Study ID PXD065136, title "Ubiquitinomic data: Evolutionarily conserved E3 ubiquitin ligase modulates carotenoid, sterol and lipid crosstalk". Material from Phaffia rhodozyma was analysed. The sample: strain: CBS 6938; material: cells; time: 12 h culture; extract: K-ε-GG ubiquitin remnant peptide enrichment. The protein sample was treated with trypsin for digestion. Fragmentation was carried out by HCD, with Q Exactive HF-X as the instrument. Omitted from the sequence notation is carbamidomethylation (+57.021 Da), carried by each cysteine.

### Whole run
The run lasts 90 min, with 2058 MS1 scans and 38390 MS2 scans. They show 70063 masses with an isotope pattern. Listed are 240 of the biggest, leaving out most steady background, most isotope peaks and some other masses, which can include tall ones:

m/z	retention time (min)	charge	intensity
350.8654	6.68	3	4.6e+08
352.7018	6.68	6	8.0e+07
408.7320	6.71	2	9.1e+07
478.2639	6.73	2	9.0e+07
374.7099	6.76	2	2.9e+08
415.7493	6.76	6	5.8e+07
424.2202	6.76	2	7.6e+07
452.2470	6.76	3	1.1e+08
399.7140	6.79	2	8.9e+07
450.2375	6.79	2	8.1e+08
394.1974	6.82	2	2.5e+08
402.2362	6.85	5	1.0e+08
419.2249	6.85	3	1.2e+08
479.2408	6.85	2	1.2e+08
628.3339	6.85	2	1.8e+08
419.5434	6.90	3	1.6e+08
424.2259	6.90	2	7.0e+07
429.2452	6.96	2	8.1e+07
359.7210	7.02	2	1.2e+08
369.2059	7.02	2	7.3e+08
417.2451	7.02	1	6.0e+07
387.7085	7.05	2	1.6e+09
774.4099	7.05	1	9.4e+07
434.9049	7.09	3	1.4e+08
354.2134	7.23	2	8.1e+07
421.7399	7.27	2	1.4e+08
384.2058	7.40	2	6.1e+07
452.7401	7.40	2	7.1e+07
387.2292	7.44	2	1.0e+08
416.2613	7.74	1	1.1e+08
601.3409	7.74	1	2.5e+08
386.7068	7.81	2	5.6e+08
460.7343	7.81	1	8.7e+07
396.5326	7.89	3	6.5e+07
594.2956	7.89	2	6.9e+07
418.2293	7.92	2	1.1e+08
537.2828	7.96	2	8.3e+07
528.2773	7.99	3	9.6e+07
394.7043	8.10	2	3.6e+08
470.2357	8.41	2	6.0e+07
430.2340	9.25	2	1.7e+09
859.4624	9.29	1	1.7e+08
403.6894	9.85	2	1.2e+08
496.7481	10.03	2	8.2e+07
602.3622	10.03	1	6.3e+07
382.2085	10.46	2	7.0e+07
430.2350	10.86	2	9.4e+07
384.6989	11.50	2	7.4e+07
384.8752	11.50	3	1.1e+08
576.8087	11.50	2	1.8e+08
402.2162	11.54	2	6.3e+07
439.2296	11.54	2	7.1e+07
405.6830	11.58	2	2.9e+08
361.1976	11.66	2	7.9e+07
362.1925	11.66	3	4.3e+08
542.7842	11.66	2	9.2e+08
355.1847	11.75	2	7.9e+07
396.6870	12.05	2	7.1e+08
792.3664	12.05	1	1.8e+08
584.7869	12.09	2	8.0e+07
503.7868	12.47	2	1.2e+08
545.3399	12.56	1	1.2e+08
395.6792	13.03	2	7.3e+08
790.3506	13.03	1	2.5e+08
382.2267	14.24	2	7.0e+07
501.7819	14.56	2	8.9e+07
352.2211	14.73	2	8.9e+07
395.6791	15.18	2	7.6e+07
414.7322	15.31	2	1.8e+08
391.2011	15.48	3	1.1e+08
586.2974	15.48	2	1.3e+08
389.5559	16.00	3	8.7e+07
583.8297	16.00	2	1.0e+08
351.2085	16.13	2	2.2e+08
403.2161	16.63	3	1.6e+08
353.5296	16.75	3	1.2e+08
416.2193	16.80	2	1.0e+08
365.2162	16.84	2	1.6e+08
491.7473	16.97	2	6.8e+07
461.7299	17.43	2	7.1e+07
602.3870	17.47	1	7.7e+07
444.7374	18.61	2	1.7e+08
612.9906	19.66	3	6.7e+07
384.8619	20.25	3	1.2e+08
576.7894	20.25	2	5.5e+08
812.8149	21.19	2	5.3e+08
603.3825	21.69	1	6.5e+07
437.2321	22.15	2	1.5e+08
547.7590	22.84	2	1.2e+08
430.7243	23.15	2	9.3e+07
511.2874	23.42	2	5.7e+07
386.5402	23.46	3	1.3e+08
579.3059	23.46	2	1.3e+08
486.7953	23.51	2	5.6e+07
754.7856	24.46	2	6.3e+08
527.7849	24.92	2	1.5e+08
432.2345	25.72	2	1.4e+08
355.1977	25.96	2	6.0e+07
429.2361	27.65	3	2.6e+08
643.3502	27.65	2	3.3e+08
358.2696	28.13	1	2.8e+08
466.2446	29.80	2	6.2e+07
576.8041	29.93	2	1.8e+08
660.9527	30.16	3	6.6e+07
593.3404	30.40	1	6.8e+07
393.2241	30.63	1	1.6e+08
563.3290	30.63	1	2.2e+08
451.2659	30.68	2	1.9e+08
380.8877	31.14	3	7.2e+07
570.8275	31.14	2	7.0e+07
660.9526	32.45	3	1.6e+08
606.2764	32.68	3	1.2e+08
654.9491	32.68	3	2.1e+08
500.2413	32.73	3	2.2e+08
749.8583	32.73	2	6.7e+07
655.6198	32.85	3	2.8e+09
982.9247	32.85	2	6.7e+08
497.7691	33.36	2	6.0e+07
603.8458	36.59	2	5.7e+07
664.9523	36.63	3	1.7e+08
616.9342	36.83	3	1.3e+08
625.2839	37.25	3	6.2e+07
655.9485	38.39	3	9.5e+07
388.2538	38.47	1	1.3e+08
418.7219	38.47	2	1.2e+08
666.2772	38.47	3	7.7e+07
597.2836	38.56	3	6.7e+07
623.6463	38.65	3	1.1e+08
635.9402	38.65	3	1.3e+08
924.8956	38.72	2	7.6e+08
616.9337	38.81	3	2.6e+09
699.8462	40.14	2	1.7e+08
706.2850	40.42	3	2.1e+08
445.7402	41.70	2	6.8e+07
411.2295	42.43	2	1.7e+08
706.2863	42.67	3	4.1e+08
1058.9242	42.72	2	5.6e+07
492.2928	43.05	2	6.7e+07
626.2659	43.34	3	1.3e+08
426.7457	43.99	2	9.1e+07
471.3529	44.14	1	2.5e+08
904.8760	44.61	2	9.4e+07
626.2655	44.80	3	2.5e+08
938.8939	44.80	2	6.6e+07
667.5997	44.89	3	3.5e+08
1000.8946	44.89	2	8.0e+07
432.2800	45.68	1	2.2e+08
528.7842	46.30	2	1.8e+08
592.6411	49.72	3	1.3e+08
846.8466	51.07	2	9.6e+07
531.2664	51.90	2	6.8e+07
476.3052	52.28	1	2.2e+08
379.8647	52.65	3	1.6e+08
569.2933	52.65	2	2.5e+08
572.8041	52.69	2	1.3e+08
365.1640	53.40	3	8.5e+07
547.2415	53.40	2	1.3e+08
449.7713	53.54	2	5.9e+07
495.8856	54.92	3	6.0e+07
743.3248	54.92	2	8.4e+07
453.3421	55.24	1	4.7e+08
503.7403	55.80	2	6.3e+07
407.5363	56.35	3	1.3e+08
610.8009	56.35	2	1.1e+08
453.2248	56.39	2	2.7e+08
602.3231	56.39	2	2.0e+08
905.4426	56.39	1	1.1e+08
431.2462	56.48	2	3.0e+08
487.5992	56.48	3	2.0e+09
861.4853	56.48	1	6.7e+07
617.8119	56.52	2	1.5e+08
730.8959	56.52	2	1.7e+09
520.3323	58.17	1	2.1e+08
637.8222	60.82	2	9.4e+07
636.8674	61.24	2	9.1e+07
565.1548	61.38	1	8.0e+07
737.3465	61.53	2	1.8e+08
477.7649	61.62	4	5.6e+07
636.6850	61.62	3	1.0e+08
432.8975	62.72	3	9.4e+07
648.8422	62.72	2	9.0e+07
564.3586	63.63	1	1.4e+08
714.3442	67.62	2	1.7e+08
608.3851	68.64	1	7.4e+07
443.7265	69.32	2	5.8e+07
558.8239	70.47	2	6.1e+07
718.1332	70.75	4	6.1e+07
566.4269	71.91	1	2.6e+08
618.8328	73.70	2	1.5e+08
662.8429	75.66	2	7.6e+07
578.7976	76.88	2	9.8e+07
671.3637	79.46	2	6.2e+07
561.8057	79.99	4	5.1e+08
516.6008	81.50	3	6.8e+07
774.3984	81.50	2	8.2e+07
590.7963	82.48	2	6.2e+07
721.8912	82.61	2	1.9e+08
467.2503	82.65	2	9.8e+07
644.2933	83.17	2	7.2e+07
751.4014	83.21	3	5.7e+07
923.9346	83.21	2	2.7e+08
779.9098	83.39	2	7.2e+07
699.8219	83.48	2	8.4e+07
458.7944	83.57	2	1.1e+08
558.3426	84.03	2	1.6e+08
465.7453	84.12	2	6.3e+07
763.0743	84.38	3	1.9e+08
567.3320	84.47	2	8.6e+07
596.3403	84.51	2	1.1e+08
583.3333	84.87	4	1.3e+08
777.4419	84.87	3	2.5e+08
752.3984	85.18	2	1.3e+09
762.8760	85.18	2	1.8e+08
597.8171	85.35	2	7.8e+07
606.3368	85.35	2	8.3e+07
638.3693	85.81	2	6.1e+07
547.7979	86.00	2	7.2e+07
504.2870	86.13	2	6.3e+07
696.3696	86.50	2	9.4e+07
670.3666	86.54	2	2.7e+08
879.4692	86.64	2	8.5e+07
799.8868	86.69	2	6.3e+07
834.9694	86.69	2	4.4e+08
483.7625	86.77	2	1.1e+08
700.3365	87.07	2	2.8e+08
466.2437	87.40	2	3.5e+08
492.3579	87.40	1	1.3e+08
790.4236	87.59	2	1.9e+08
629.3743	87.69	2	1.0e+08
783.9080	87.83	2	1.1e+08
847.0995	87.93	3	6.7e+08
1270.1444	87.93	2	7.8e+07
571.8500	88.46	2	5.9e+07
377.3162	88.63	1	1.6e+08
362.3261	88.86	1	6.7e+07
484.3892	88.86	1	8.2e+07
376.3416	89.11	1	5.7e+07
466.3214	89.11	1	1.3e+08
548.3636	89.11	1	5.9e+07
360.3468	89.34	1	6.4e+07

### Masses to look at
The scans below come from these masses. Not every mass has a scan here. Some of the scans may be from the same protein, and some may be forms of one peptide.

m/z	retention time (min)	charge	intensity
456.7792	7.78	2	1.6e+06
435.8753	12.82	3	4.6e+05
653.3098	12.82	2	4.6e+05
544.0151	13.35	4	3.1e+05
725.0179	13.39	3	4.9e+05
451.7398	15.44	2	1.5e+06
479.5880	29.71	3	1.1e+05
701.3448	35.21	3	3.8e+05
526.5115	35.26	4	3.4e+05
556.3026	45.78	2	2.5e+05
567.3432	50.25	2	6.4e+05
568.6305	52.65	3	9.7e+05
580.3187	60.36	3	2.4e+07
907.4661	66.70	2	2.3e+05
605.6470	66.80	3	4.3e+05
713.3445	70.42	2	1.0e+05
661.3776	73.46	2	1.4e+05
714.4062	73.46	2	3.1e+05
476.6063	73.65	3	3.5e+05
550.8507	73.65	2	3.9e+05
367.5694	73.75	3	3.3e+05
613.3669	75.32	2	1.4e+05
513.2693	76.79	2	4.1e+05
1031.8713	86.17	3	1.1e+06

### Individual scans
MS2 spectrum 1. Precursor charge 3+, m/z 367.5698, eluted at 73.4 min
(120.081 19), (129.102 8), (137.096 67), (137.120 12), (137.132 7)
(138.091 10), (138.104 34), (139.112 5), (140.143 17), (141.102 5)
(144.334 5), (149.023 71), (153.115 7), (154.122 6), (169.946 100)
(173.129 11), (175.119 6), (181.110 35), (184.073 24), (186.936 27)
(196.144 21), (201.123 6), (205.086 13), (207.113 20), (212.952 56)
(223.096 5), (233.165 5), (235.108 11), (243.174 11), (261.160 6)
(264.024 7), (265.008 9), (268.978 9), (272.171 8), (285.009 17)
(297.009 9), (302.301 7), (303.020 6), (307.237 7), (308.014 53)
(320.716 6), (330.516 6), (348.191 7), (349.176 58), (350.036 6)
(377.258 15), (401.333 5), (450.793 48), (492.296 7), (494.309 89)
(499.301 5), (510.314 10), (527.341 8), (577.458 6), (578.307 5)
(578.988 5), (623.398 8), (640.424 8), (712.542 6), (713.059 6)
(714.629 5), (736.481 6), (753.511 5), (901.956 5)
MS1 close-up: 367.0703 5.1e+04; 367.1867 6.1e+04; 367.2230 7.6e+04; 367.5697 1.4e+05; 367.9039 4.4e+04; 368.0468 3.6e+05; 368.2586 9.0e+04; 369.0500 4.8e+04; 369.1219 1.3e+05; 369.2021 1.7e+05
What it could be:
1. LSFLIVRPR, almost certain
Source protein: Cytochrome P450 CYP4/CYP19/CYP26 subfamilies (A0A0F7SR76, Phaffia rhodozyma)
Fragment assignments: 120.081 imm. F; 173.129 a2; 175.119 y1; 201.123 b2; 272.171 y2; 320.716 y5++; 348.191 b3; 377.258 y6++; 450.793 y7++; 494.309 y8++; 510.314 y4-NH3; 527.341 y4; 623.398 y5-NH3; 640.424 y5; 736.481 y6-NH3; 753.511 y6

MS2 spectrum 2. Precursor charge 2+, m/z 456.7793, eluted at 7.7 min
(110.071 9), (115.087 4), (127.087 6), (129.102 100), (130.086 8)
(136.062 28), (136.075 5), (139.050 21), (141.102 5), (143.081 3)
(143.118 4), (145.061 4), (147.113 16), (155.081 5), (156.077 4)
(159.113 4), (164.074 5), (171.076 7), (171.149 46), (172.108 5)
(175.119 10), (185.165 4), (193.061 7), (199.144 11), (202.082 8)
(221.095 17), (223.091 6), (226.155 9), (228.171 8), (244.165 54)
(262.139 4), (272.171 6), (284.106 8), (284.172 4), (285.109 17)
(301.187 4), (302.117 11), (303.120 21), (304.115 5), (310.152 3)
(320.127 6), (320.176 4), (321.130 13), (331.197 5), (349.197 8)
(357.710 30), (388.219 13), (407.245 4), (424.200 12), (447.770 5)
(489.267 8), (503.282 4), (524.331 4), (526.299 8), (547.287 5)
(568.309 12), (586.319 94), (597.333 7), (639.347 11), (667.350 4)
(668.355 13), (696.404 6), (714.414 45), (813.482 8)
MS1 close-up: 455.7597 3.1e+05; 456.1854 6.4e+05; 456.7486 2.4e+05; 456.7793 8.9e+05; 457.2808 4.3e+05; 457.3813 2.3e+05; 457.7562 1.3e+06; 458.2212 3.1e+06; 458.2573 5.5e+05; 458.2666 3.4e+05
What it could be:
1. VVKPTGPSK, highly likely
Source protein: Large ribosomal subunit protein eL22 (A0A0F7SIC1, Phaffia rhodozyma)
Fragment assignments: 129.102 y1-H2O; 130.086 y1-NH3; 147.113 y1; 171.149 a2; 199.144 b2; 331.197 y3; 349.197 y7-NH3++; 357.710 y7++; 388.219 y4; 407.245 y8++; 447.770 p-H2O++; 489.267 y5; 568.309 y6-H2O; 586.319 y6; 696.404 y7-H2O; 714.414 y7; 813.482 y8

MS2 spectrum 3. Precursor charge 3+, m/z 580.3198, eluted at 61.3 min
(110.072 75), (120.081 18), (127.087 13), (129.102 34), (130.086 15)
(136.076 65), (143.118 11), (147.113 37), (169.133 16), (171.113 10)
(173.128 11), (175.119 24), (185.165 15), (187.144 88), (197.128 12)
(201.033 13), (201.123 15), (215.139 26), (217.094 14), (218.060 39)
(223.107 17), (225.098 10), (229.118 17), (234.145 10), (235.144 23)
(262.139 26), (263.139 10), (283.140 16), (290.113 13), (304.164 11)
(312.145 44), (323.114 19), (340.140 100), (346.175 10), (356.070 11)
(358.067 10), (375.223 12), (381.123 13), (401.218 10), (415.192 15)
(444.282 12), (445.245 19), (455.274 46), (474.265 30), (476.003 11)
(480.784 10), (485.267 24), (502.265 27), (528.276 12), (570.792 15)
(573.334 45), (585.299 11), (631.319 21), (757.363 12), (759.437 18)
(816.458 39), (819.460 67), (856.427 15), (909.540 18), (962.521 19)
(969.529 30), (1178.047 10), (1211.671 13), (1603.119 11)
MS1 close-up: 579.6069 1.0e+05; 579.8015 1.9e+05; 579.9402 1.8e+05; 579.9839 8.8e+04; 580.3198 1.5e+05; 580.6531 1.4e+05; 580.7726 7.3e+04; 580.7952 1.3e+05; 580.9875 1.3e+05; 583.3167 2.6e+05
What it could be:
1. IDGK[GG]PGQLGSVVGIER, almost certain
Source protein: Large ribosomal subunit protein eL22 (A0A0F7SIC1, Phaffia rhodozyma)
Fragment assignments: 175.119 y1; 201.123 a2; 229.118 b2; 304.164 y2; 474.265 y4; 528.276 b4; 573.334 y5; 759.437 y7; 816.458 y8; 1211.671 y12

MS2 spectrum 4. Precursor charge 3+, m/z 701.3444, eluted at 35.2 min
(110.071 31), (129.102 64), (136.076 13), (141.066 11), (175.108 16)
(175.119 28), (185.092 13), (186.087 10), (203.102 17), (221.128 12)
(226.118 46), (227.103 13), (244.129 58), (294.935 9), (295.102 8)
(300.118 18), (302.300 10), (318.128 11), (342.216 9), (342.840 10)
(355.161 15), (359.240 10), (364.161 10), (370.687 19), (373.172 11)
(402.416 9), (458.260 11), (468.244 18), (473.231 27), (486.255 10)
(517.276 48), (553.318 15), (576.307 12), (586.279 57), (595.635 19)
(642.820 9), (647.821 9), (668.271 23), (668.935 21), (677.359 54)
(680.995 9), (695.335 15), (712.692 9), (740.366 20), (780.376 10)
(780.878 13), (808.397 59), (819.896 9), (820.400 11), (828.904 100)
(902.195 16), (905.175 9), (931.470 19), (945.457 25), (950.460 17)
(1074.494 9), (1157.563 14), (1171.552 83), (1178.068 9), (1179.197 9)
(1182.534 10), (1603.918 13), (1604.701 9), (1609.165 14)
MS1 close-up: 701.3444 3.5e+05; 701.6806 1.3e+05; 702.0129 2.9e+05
What it could be:
1. TTDKPSSTLPEHMTSQSVR, almost certain
Source protein: Gtp binding protein (A0A0F7SJ19, Phaffia rhodozyma)
Fragment assignments: 110.071 imm. H; 175.108 a2; 175.119 y1; 185.092 b2-H2O; 203.102 b2; 227.103 internal-PE; 244.129 internal-DK; 300.118 b3-H2O; 318.128 b3; 364.161 internal-PEH; 373.172 internal-PSST; 473.231 y8++; 486.255 internal-PSSTL; 576.307 y5; 586.279 y10++; 595.635 y16+++; 642.820 y11++; 647.821 b12++; 677.359 y6; 695.335 p-H2O+++; 780.376 y14++; 780.878 y14++ M+1; 808.397 y7; 819.896 y15-H2O++; 820.400 y15-H2O++ M+1; 828.904 y15++; 931.470 b9; 945.457 y8; 950.460 y17++; 1074.494 y9; 1157.563 b11; 1171.552 y10

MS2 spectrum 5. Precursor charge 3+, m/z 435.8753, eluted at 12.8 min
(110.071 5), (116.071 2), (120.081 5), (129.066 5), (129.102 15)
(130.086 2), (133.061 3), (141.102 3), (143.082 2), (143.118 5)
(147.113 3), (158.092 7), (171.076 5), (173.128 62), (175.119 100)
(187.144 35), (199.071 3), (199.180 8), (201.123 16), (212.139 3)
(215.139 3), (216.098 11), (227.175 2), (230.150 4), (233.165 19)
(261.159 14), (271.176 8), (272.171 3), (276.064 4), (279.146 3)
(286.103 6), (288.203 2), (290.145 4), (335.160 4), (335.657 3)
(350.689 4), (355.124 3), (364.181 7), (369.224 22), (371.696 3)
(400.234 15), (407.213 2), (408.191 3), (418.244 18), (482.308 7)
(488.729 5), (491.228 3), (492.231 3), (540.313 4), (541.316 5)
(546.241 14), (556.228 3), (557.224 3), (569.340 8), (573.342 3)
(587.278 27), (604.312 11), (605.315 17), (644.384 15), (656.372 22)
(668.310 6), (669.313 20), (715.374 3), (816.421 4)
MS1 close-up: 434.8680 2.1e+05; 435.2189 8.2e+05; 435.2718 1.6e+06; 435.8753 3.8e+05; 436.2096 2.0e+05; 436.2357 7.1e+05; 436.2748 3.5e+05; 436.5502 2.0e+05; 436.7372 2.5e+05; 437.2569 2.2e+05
What it could be:
1. TIDCTKPAEDR, almost certain
Source protein: Large ribosomal subunit protein eL22 (A0A0F7SIC1, Phaffia rhodozyma)
Fragment assignments: 158.092 y1-NH3; 175.119 y1; 187.144 a2; 215.139 b2; 290.145 y2; 488.729 y8++; 546.241 y9++; 587.278 y5; 715.374 y6; 816.421 y7

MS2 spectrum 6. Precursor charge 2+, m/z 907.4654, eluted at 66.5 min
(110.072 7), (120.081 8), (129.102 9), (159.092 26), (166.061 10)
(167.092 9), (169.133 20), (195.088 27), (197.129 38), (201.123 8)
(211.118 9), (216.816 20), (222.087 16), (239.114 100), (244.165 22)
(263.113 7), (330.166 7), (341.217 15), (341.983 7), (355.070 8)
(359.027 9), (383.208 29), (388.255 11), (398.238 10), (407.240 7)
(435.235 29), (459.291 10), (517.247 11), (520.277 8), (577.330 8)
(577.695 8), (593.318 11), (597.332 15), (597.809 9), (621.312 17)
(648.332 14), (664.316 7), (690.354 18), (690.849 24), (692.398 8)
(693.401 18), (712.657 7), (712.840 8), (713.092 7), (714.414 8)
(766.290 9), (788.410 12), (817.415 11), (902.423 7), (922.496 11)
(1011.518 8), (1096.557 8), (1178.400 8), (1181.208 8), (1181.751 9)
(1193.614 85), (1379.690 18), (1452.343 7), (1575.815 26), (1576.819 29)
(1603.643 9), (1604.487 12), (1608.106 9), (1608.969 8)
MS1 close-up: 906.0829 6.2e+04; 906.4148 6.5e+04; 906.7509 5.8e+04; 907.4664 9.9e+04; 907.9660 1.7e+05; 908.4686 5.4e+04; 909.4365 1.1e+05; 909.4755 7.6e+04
What it could be:
1. THPVWPSSPLDQAGPPK, almost certain
Source protein: Uncharacterized protein (A0A0F7SM78, Phaffia rhodozyma)
Fragment assignments: 110.072 imm. H; 129.102 y1-H2O; 159.092 imm. W; 169.133 internal-PV-CO; 197.129 internal-PV; 211.118 a2; 239.114 b2; 244.165 y2; 341.217 y3; 383.208 internal-PVW; 398.238 y4; 407.240 a4; 435.235 b4; 593.318 a5; 597.332 y6; 621.312 b5; 690.354 y13++; 788.410 y15++; 922.496 y9; 1096.557 y11; 1193.614 y12; 1379.690 y13; 1575.815 y15; 1576.819 y15 M+1

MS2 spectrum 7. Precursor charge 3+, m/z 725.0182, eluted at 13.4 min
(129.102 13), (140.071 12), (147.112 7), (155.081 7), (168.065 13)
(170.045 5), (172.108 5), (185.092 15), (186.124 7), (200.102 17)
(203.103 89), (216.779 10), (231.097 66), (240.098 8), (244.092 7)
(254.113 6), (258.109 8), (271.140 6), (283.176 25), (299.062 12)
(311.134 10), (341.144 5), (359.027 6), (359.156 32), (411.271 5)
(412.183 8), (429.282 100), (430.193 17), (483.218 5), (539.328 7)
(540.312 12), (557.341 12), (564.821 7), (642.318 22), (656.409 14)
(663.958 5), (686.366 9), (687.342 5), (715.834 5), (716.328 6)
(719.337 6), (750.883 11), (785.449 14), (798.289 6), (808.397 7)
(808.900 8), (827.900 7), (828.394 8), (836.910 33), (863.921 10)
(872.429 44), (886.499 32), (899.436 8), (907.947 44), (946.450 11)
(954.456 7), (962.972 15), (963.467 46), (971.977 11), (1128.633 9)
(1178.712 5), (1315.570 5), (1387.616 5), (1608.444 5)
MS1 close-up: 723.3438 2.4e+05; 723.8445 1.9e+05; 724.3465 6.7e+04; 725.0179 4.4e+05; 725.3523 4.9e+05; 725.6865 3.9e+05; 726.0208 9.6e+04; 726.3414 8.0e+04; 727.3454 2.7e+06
What it could be:
1. TEQAAGDENEK[GG]TEVQPGKK, almost certain
Source protein: Cytochrome P450 CYP4/CYP19/CYP26 subfamilies (A0A0F7SR76, Phaffia rhodozyma)
Fragment assignments: 129.102 y1-H2O; 147.112 y1; 155.081 internal-PG; 172.108 internal-QA-CO; 186.124 internal-GK; 200.102 internal-QA; 203.103 a2; 231.097 b2; 240.098 internal-EQ-H2O; 244.092 internal-EN; 258.109 internal-EQ; 271.140 internal-QAA; 283.176 internal-PGK; 341.144 b3-H2O; 359.156 b3; 411.271 y4-H2O; 412.183 b4-H2O; 429.282 y4; 430.193 b4; 483.218 b5-H2O; 540.312 y5-NH3; 557.341 y5; 564.821 y9++; 656.409 y6; 686.366 y11++; 719.337 p-NH3+++; 750.883 y12++; 785.449 y7; 808.397 y13++; 808.900 y13++ M+1; 827.900 y14-H2O++; 828.394 y14-NH3++; 836.910 y14++; 863.921 y15-NH3++; 872.429 y15++; 886.499 y8; 899.436 y16-NH3++; 907.947 y16++; 962.972 y17-H2O++; 963.467 y17-NH3++; 971.977 y17++; 1128.633 y9

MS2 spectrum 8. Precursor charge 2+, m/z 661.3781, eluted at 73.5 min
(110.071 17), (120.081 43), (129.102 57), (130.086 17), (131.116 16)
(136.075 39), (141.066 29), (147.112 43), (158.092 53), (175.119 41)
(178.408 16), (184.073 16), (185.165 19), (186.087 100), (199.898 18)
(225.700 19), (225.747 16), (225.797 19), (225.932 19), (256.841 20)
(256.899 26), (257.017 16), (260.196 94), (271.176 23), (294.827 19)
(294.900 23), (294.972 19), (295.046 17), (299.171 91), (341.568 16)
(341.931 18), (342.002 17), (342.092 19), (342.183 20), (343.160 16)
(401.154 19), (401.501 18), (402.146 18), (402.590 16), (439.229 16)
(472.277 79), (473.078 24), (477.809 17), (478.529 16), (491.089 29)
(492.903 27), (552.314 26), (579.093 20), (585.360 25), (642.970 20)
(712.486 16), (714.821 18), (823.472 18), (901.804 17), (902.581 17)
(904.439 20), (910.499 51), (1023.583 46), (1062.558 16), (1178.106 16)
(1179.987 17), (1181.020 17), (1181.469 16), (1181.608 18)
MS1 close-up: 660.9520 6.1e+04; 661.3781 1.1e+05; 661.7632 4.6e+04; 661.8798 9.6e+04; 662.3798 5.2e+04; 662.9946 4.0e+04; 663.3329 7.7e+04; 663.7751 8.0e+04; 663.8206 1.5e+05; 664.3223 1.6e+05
What it could be:
1. NALLSTHLPDLK, almost certain
Source protein: Gtp binding protein (A0A0F7SJ19, Phaffia rhodozyma)
Fragment assignments: 110.071 imm. H; 129.102 y1-H2O; 130.086 y1-NH3; 147.112 y1; 158.092 a2; 186.087 b2; 260.196 y2; 271.176 a3; 299.171 b3; 439.229 internal-LSTH; 472.277 y4; 585.360 y5; 823.472 y7; 910.499 y8; 1023.583 y9; 1062.558 b10

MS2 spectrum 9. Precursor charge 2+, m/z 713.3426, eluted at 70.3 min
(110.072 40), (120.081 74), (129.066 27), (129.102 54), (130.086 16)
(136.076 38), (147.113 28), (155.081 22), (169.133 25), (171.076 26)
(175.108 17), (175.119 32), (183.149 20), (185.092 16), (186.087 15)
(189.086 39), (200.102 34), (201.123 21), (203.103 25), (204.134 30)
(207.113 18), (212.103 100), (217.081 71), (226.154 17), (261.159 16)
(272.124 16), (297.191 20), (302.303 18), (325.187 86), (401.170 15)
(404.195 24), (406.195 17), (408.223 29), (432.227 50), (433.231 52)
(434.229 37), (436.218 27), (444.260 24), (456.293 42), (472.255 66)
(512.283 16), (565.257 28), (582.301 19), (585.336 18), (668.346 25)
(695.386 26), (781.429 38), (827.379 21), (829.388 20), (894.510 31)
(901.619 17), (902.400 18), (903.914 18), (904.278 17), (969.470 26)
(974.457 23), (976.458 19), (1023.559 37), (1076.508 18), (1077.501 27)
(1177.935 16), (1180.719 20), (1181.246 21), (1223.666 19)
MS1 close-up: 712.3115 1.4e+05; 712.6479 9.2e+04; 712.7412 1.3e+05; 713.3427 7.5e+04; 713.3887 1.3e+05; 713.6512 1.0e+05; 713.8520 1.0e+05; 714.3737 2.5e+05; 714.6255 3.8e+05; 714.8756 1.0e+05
What it could be: no peptide assigned

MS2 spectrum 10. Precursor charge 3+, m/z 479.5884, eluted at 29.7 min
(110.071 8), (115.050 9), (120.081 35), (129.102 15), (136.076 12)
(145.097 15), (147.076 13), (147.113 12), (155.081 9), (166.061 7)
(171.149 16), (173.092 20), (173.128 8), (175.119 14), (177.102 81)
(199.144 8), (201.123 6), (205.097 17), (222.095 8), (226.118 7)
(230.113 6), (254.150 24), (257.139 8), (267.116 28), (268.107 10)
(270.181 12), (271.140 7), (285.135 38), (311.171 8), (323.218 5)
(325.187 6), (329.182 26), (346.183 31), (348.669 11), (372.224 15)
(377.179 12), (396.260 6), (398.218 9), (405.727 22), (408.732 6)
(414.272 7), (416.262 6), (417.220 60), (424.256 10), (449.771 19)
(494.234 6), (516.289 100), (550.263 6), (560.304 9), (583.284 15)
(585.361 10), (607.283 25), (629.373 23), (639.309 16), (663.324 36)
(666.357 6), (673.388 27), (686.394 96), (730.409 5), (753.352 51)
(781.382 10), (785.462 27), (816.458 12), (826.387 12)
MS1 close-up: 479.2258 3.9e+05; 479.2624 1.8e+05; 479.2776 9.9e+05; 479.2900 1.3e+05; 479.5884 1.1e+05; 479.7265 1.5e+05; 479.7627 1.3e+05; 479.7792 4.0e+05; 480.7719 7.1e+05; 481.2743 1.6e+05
What it could be:
1. VVASGK[GG]DSYQLR, highly likely
Source protein: Large ribosomal subunit protein eL22 (A0A0F7SIC1, Phaffia rhodozyma)
Fragment assignments: 136.076 imm. Y; 171.149 a2; 175.119 y1; 199.144 b2; 270.181 b3; 416.262 y3; 666.357 y5; 781.382 y6
Likely also present: ATVGIVAGGGR [z=2] - 173.092 b2; 329.182 b4; 346.183 y4; 417.220 y5; 516.289 y6; 629.373 y7; 686.394 y8; 785.462 y9

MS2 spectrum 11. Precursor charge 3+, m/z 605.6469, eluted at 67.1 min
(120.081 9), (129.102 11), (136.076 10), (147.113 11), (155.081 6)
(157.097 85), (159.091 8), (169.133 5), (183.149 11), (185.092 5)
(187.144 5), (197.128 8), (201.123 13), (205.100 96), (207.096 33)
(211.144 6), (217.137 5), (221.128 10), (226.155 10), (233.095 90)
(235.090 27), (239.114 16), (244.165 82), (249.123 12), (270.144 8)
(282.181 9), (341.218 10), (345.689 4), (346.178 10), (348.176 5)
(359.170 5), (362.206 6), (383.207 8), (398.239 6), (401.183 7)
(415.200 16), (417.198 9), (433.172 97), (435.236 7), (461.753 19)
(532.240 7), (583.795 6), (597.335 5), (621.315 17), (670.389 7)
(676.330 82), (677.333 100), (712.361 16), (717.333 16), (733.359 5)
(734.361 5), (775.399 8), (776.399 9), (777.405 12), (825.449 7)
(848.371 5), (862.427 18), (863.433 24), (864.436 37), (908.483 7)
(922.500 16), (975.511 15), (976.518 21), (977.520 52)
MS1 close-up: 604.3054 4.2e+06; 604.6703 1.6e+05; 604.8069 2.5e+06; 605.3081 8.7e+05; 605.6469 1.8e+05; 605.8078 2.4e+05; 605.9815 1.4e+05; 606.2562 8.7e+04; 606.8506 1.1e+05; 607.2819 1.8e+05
What it could be:
1. THPVWPSSPLDQAGPPK via the M+1 peak, almost certain
Source protein: Uncharacterized protein (A0A0F7SM78, Phaffia rhodozyma)
Fragment assignments: 129.102 y1-H2O; 147.113 y1; 159.091 imm. W; 226.155 y2-H2O; 239.114 b2; 244.165 y2; 341.218 y3; 398.239 y4; 435.236 b4; 461.753 y9++; 597.335 y6; 621.315 b5; 712.361 y7; 825.449 y8; 922.500 y9

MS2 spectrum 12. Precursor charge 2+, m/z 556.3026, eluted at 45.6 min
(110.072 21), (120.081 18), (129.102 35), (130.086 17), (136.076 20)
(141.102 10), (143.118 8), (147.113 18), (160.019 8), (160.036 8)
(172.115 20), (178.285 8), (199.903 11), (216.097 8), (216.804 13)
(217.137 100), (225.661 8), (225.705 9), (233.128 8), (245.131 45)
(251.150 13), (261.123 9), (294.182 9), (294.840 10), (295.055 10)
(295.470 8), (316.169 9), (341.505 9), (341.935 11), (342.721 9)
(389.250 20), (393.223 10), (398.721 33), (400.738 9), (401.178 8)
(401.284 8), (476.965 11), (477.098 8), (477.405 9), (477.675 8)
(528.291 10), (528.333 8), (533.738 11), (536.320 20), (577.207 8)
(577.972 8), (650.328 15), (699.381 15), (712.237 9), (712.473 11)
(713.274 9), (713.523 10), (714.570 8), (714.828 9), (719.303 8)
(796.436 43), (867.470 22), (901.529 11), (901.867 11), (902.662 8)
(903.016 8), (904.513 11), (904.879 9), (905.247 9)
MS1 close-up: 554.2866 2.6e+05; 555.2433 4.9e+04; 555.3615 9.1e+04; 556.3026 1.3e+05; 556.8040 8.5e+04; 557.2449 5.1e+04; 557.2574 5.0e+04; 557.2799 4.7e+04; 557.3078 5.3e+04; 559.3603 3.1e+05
What it could be:
1. MIAPYFK[GG]K, almost certain
Source protein: Thioredoxin (A0A0F7SKY2, Phaffia rhodozyma)
Fragment assignments: 120.081 imm. F; 129.102 y1-H2O; 130.086 y1-NH3; 136.076 imm. Y; 147.113 y1; 217.137 a2; 233.128 internal-PY-CO; 245.131 b2; 261.123 internal-PY; 316.169 b3; 389.250 y2; 398.721 y5++; 536.320 y3; 650.328 internal-PYFK[GG]; 699.381 y4; 796.436 y5; 867.470 y6

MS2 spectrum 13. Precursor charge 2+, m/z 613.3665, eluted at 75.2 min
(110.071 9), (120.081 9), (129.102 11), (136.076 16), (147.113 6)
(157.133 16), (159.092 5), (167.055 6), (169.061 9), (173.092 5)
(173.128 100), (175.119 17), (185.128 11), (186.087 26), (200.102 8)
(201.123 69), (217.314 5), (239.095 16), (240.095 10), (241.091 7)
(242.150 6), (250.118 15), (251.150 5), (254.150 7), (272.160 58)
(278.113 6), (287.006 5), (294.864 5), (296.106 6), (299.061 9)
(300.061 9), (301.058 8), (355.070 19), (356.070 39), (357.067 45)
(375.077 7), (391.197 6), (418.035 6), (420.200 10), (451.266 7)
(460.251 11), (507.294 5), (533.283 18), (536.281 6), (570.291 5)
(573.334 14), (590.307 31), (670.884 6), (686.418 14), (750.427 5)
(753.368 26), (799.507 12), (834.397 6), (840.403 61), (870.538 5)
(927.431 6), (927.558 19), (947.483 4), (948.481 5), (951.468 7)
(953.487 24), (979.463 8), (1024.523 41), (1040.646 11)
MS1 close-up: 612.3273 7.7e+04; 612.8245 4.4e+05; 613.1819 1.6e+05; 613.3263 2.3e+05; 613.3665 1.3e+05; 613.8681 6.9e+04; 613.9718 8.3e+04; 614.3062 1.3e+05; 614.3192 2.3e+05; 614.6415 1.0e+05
What it could be:
1. GQLGALIISPTR, highly likely
Source protein: ATP-dependent RNA helicase (A0A0F7SN63, Phaffia rhodozyma)
Fragment assignments: 169.061 b2-NH3; 175.119 y1; 186.087 b2; 460.251 y4; 573.334 y5; 686.418 y6; 799.507 y7; 870.538 y8; 927.558 y9; 1040.646 y10
Likely also present: SIALSYGIMNR [z=2] - 201.123 b2; 272.160 b3; 420.200 y3; 533.283 y4; 590.307 y5; 753.368 y6; 840.403 y7; 953.487 y8; 1024.523 y9

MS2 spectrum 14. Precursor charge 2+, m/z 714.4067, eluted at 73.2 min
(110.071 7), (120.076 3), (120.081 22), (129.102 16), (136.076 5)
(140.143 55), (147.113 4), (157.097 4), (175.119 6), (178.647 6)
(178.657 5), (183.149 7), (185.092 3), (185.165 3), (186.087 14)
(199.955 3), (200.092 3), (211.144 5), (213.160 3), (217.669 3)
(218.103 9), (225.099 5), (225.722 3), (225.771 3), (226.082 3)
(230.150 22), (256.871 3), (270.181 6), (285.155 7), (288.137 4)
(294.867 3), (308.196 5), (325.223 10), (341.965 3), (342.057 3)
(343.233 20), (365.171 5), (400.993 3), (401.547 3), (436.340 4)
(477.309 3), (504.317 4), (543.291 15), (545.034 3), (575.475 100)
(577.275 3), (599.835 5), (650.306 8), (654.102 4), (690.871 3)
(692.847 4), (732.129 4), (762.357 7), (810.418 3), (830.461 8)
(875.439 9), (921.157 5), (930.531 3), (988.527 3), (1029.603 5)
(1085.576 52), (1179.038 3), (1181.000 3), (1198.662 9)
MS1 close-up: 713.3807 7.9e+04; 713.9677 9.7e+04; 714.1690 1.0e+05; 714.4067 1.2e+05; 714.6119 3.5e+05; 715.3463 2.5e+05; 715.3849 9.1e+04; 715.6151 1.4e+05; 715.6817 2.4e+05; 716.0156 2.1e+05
What it could be:
1. TKLPILNNDMIR, almost certain
Source protein: DNA-directed RNA polymerase subunit E (A0A0F7SHU8, Phaffia rhodozyma)
Fragment assignments: 175.119 y1; 230.150 b2; 325.223 b3-H2O; 343.233 b3; 543.291 y9++; 599.835 y10++; 762.357 y6; 875.439 y7; 988.527 y8; 1085.576 y9; 1198.662 y10

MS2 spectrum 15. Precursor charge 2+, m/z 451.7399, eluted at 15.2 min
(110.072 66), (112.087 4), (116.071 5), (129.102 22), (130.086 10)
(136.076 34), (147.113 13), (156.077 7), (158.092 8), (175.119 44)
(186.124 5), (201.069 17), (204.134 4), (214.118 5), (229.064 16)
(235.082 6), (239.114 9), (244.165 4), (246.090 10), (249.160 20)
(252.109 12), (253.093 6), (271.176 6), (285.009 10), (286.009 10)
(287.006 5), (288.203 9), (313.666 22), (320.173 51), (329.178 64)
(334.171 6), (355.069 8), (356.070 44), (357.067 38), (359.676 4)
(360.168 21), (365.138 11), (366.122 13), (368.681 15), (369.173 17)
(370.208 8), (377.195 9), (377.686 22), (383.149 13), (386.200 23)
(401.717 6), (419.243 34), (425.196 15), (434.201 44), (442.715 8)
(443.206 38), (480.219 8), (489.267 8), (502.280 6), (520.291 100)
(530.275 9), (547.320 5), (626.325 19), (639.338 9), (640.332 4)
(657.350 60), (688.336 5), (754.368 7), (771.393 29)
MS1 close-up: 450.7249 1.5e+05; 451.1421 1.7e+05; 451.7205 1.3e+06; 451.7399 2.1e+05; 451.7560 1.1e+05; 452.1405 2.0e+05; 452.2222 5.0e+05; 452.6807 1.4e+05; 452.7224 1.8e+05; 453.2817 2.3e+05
What it could be:
1. YLHDNIK, almost certain
Source protein: Large ribosomal subunit protein eL22 (A0A0F7SIC1, Phaffia rhodozyma)
Fragment assignments: 110.072 imm. H; 129.102 y1-H2O; 130.086 y1-NH3; 136.076 imm. Y; 147.113 y1; 249.160 a2; 313.666 y5++; 370.208 y6++; 489.267 y4; 626.325 y5

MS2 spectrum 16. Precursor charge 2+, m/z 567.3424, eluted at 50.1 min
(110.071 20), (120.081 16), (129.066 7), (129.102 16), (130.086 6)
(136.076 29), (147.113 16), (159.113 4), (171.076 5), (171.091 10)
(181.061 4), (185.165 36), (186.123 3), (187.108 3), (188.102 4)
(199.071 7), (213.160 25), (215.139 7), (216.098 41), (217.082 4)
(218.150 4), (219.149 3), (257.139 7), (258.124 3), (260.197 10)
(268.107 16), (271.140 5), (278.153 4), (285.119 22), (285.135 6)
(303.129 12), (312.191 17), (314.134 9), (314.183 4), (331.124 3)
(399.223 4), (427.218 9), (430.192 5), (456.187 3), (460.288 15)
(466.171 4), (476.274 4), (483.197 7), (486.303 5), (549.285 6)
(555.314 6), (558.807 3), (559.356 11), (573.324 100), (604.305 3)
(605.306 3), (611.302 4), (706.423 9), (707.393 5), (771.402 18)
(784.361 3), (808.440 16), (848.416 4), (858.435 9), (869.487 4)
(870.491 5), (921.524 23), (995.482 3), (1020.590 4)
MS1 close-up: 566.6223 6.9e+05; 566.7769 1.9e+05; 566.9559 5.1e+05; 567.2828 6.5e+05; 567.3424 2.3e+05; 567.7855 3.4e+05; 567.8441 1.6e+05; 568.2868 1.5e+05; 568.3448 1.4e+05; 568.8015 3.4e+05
What it could be:
1. IVITSTTALSK, almost certain
Source protein: Large ribosomal subunit protein eL22 (A0A0F7SIC1, Phaffia rhodozyma)
Fragment assignments: 129.102 y1-H2O; 130.086 y1-NH3; 147.113 y1; 185.165 a2; 213.160 b2; 707.393 y7; 808.440 y8; 921.524 y9; 1020.590 y10

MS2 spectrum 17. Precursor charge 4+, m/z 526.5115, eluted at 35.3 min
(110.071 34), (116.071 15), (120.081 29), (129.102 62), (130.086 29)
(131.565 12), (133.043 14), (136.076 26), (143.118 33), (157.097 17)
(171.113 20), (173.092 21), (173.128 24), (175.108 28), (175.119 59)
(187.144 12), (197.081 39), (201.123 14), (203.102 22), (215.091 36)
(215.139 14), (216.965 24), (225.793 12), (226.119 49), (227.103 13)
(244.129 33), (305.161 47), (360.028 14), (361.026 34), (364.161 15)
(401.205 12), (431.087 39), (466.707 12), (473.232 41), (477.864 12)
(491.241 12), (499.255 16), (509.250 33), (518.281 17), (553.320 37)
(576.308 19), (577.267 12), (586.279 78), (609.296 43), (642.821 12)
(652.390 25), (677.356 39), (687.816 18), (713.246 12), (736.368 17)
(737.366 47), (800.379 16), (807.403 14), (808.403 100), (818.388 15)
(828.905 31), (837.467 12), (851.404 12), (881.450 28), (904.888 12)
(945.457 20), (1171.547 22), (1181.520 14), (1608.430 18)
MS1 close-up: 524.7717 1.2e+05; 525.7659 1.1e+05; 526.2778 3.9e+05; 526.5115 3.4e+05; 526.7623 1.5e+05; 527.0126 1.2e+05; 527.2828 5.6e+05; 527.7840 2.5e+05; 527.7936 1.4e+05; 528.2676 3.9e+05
What it could be:
1. TTDKPSSTLPEHMTSQSVR via the M+1 peak, almost certain
Source protein: Gtp binding protein (A0A0F7SJ19, Phaffia rhodozyma)
Fragment assignments: 110.071 imm. H; 175.108 a2; 175.119 y1; 203.102 b2; 364.161 internal-PEH; 473.232 y8++; 576.308 y5; 586.279 y10++; 642.821 y11++; 677.356 y6; 800.379 b8-H2O; 808.403 y7; 818.388 b8; 828.905 y15++; 945.457 y8; 1171.547 y10

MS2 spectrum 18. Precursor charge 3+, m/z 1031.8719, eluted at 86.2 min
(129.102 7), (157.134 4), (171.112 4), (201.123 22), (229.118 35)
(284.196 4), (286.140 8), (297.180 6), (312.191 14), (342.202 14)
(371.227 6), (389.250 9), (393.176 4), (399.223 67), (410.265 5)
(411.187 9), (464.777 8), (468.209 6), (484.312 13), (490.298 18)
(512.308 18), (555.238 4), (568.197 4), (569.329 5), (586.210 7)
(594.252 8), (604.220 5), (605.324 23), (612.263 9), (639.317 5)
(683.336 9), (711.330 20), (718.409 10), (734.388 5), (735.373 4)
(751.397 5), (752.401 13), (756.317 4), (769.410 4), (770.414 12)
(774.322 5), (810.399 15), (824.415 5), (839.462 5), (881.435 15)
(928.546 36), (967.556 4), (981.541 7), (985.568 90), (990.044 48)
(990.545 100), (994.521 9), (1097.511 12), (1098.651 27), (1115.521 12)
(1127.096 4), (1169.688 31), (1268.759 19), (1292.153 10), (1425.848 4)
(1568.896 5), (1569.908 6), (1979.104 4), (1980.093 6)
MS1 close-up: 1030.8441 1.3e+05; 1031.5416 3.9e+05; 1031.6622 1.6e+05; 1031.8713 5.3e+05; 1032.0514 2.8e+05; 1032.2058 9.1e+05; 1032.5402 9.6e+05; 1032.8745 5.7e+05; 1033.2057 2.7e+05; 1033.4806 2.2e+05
What it could be:
1. DLLGIGGSEGSEPPSEGSGVVAIGPLIDTK[GG]K, almost certain
Source protein: Uncharacterized protein (A0A0F7SN50, Phaffia rhodozyma)
Fragment assignments: 129.102 y1-H2O; 171.112 internal-LG; 201.123 a2; 229.118 b2; 284.196 internal-LLG; 342.202 b3; 371.227 a4; 389.250 y2; 399.223 b4; 411.187 internal-SEPP; 464.777 y7++; 468.209 internal-PPSEG; 484.312 a5; 490.298 y3; 512.308 b5; 555.238 internal-PPSEGS; 569.329 b6; 605.324 y4; 718.409 y5; 824.415 b9-H2O; 881.435 b10-H2O; 928.546 y7; 967.556 y8-H2O; 985.568 y8; 990.044 y19++; 990.545 y19++ M+1; 1097.511 b12-H2O; 1098.651 y9; 1115.521 b12; 1169.688 y10; 1268.759 y11; 1568.896 y15; 1569.908 y15 M+1

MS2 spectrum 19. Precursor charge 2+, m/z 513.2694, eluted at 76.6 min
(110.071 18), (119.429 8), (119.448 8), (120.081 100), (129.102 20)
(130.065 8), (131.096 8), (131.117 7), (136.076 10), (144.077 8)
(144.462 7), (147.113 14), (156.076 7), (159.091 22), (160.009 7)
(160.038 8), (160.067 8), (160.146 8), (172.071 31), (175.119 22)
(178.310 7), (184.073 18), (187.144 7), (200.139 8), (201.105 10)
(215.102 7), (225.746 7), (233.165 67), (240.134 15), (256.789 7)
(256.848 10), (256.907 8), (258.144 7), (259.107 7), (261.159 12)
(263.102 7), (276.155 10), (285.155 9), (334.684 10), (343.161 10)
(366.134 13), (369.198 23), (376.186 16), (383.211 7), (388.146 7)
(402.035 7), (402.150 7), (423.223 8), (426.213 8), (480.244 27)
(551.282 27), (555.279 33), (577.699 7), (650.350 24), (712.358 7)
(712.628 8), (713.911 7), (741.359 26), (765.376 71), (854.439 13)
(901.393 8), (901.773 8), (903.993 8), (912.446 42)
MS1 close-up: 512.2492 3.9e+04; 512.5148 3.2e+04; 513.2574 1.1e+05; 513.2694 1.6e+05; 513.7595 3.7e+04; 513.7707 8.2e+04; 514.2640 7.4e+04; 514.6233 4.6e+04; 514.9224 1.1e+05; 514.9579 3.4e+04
What it could be:
1. IFDVAGFEK, almost certain
Source protein: Large ribosomal subunit protein eL22 (A0A0F7SIC1, Phaffia rhodozyma)
Fragment assignments: 120.081 imm. F; 129.102 y1-H2O; 147.113 y1; 215.102 internal-DV; 233.165 a2; 258.144 y2-H2O; 261.159 b2; 263.102 internal-FD; 276.155 y2; 343.161 internal-DVAG; 376.186 b3; 423.223 y3; 480.244 y4; 551.282 y5; 650.350 y6; 765.376 y7; 912.446 y8

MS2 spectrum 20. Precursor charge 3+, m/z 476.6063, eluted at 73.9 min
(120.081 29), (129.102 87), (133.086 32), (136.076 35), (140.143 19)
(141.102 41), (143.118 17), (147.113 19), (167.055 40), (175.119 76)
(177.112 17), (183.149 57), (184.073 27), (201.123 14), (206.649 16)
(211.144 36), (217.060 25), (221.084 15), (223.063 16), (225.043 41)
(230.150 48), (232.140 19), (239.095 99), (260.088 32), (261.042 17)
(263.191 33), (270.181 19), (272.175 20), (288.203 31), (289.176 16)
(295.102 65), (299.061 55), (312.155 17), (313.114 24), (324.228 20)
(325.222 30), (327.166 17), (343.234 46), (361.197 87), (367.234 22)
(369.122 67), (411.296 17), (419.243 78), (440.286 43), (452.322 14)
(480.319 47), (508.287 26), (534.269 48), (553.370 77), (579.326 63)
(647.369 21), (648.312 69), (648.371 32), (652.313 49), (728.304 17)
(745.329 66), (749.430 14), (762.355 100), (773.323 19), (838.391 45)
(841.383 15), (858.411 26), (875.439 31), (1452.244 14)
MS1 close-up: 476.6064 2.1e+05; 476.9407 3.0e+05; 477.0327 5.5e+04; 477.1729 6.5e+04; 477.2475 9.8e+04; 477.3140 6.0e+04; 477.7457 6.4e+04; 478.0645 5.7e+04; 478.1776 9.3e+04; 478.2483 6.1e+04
Same neutral mass as scan 14, in a different charge state. The peaks in common include that scan's b2, b3, y1, y6 and y7.
What it could be:
1. TKLPILNNDMIR, almost certain
Source protein: DNA-directed RNA polymerase subunit E (A0A0F7SHU8, Phaffia rhodozyma)
Fragment assignments: 175.119 y1; 230.150 b2; 288.203 y2; 324.228 internal-LPI; 325.222 b3-H2O; 343.234 b3; 419.243 y3; 440.286 b4; 452.322 internal-KLPI; 534.269 y4; 553.370 b5; 648.312 y5; 745.329 y6-NH3; 762.355 y6; 858.411 y7-NH3; 875.439 y7

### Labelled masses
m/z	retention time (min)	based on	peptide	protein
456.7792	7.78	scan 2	VVKPTGPSK	Large ribosomal subunit protein eL22 (A0A0F7SIC1)
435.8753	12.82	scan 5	TIDCTKPAEDR	Large ribosomal subunit protein eL22 (A0A0F7SIC1)
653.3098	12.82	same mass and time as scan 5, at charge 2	TIDCTKPAEDR	Large ribosomal subunit protein eL22 (A0A0F7SIC1)
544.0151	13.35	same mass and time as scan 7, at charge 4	TEQAAGDENEK[GG]TEVQPGKK	Cytochrome P450 CYP4/CYP19/CYP26 subfamilies (A0A0F7SR76)
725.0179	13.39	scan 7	TEQAAGDENEK[GG]TEVQPGKK	Cytochrome P450 CYP4/CYP19/CYP26 subfamilies (A0A0F7SR76)
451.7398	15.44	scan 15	YLHDNIK	Large ribosomal subunit protein eL22 (A0A0F7SIC1)
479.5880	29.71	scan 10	VVASGK[GG]DSYQLR	Large ribosomal subunit protein eL22 (A0A0F7SIC1)
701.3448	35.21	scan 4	TTDKPSSTLPEHMTSQSVR	Gtp binding protein (A0A0F7SJ19)
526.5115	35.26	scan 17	TTDKPSSTLPEHMTSQSVR via the M+1 peak	Gtp binding protein (A0A0F7SJ19)
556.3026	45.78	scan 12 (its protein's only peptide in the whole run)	MIAPYFK[GG]K	Thioredoxin (A0A0F7SKY2) (rests on one peptide)
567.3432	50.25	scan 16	IVITSTTALSK	Large ribosomal subunit protein eL22 (A0A0F7SIC1)
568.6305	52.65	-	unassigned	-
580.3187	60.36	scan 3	IDGK[GG]PGQLGSVVGIER	Large ribosomal subunit protein eL22 (A0A0F7SIC1)
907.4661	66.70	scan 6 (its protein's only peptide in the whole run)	THPVWPSSPLDQAGPPK	Uncharacterized protein (A0A0F7SM78) (rests on one peptide)
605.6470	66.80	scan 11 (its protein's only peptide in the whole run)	THPVWPSSPLDQAGPPK via the M+1 peak	Uncharacterized protein (A0A0F7SM78) (rests on one peptide)
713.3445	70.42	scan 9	unassigned	-
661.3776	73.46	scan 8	NALLSTHLPDLK	Gtp binding protein (A0A0F7SJ19)
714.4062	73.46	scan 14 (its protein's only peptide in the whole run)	TKLPILNNDMIR	DNA-directed RNA polymerase subunit E (A0A0F7SHU8) (rests on one peptide)
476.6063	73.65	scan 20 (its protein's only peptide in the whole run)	TKLPILNNDMIR	DNA-directed RNA polymerase subunit E (A0A0F7SHU8) (rests on one peptide)
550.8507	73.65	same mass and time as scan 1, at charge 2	LSFLIVRPR	Cytochrome P450 CYP4/CYP19/CYP26 subfamilies (A0A0F7SR76)
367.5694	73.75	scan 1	LSFLIVRPR	Cytochrome P450 CYP4/CYP19/CYP26 subfamilies (A0A0F7SR76)
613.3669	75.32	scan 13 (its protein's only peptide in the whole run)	GQLGALIISPTR	ATP-dependent RNA helicase (A0A0F7SN63) (rests on one peptide)
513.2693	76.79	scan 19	IFDVAGFEK	Large ribosomal subunit protein eL22 (A0A0F7SIC1)
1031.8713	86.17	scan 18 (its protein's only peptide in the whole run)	DLLGIGGSEGSEPPSEGSGVVAIGPLIDTK[GG]K	Uncharacterized protein (A0A0F7SN50) (rests on one peptide)

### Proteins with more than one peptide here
- Scans 1 and 7: 2 peptides of Cytochrome P450 CYP4/CYP19/CYP26 subfamilies (A0A0F7SR76, Phaffia rhodozyma). These scans cover residues 279-297 and 531-539 of its 559 residues.
- Scans 2, 3, 5, 10, 15, 16 and 19: 7 peptides of Large ribosomal subunit protein eL22 (A0A0F7SIC1, Phaffia rhodozyma). These scans cover residues 4-12, 18-60, 66-76 and 98-109 of its 130 residues.
- Scans 4, 8 and 17: 2 peptides of Gtp binding protein (A0A0F7SJ19, Phaffia rhodozyma). These scans cover residues 260-271 and 286-304 of its 354 residues.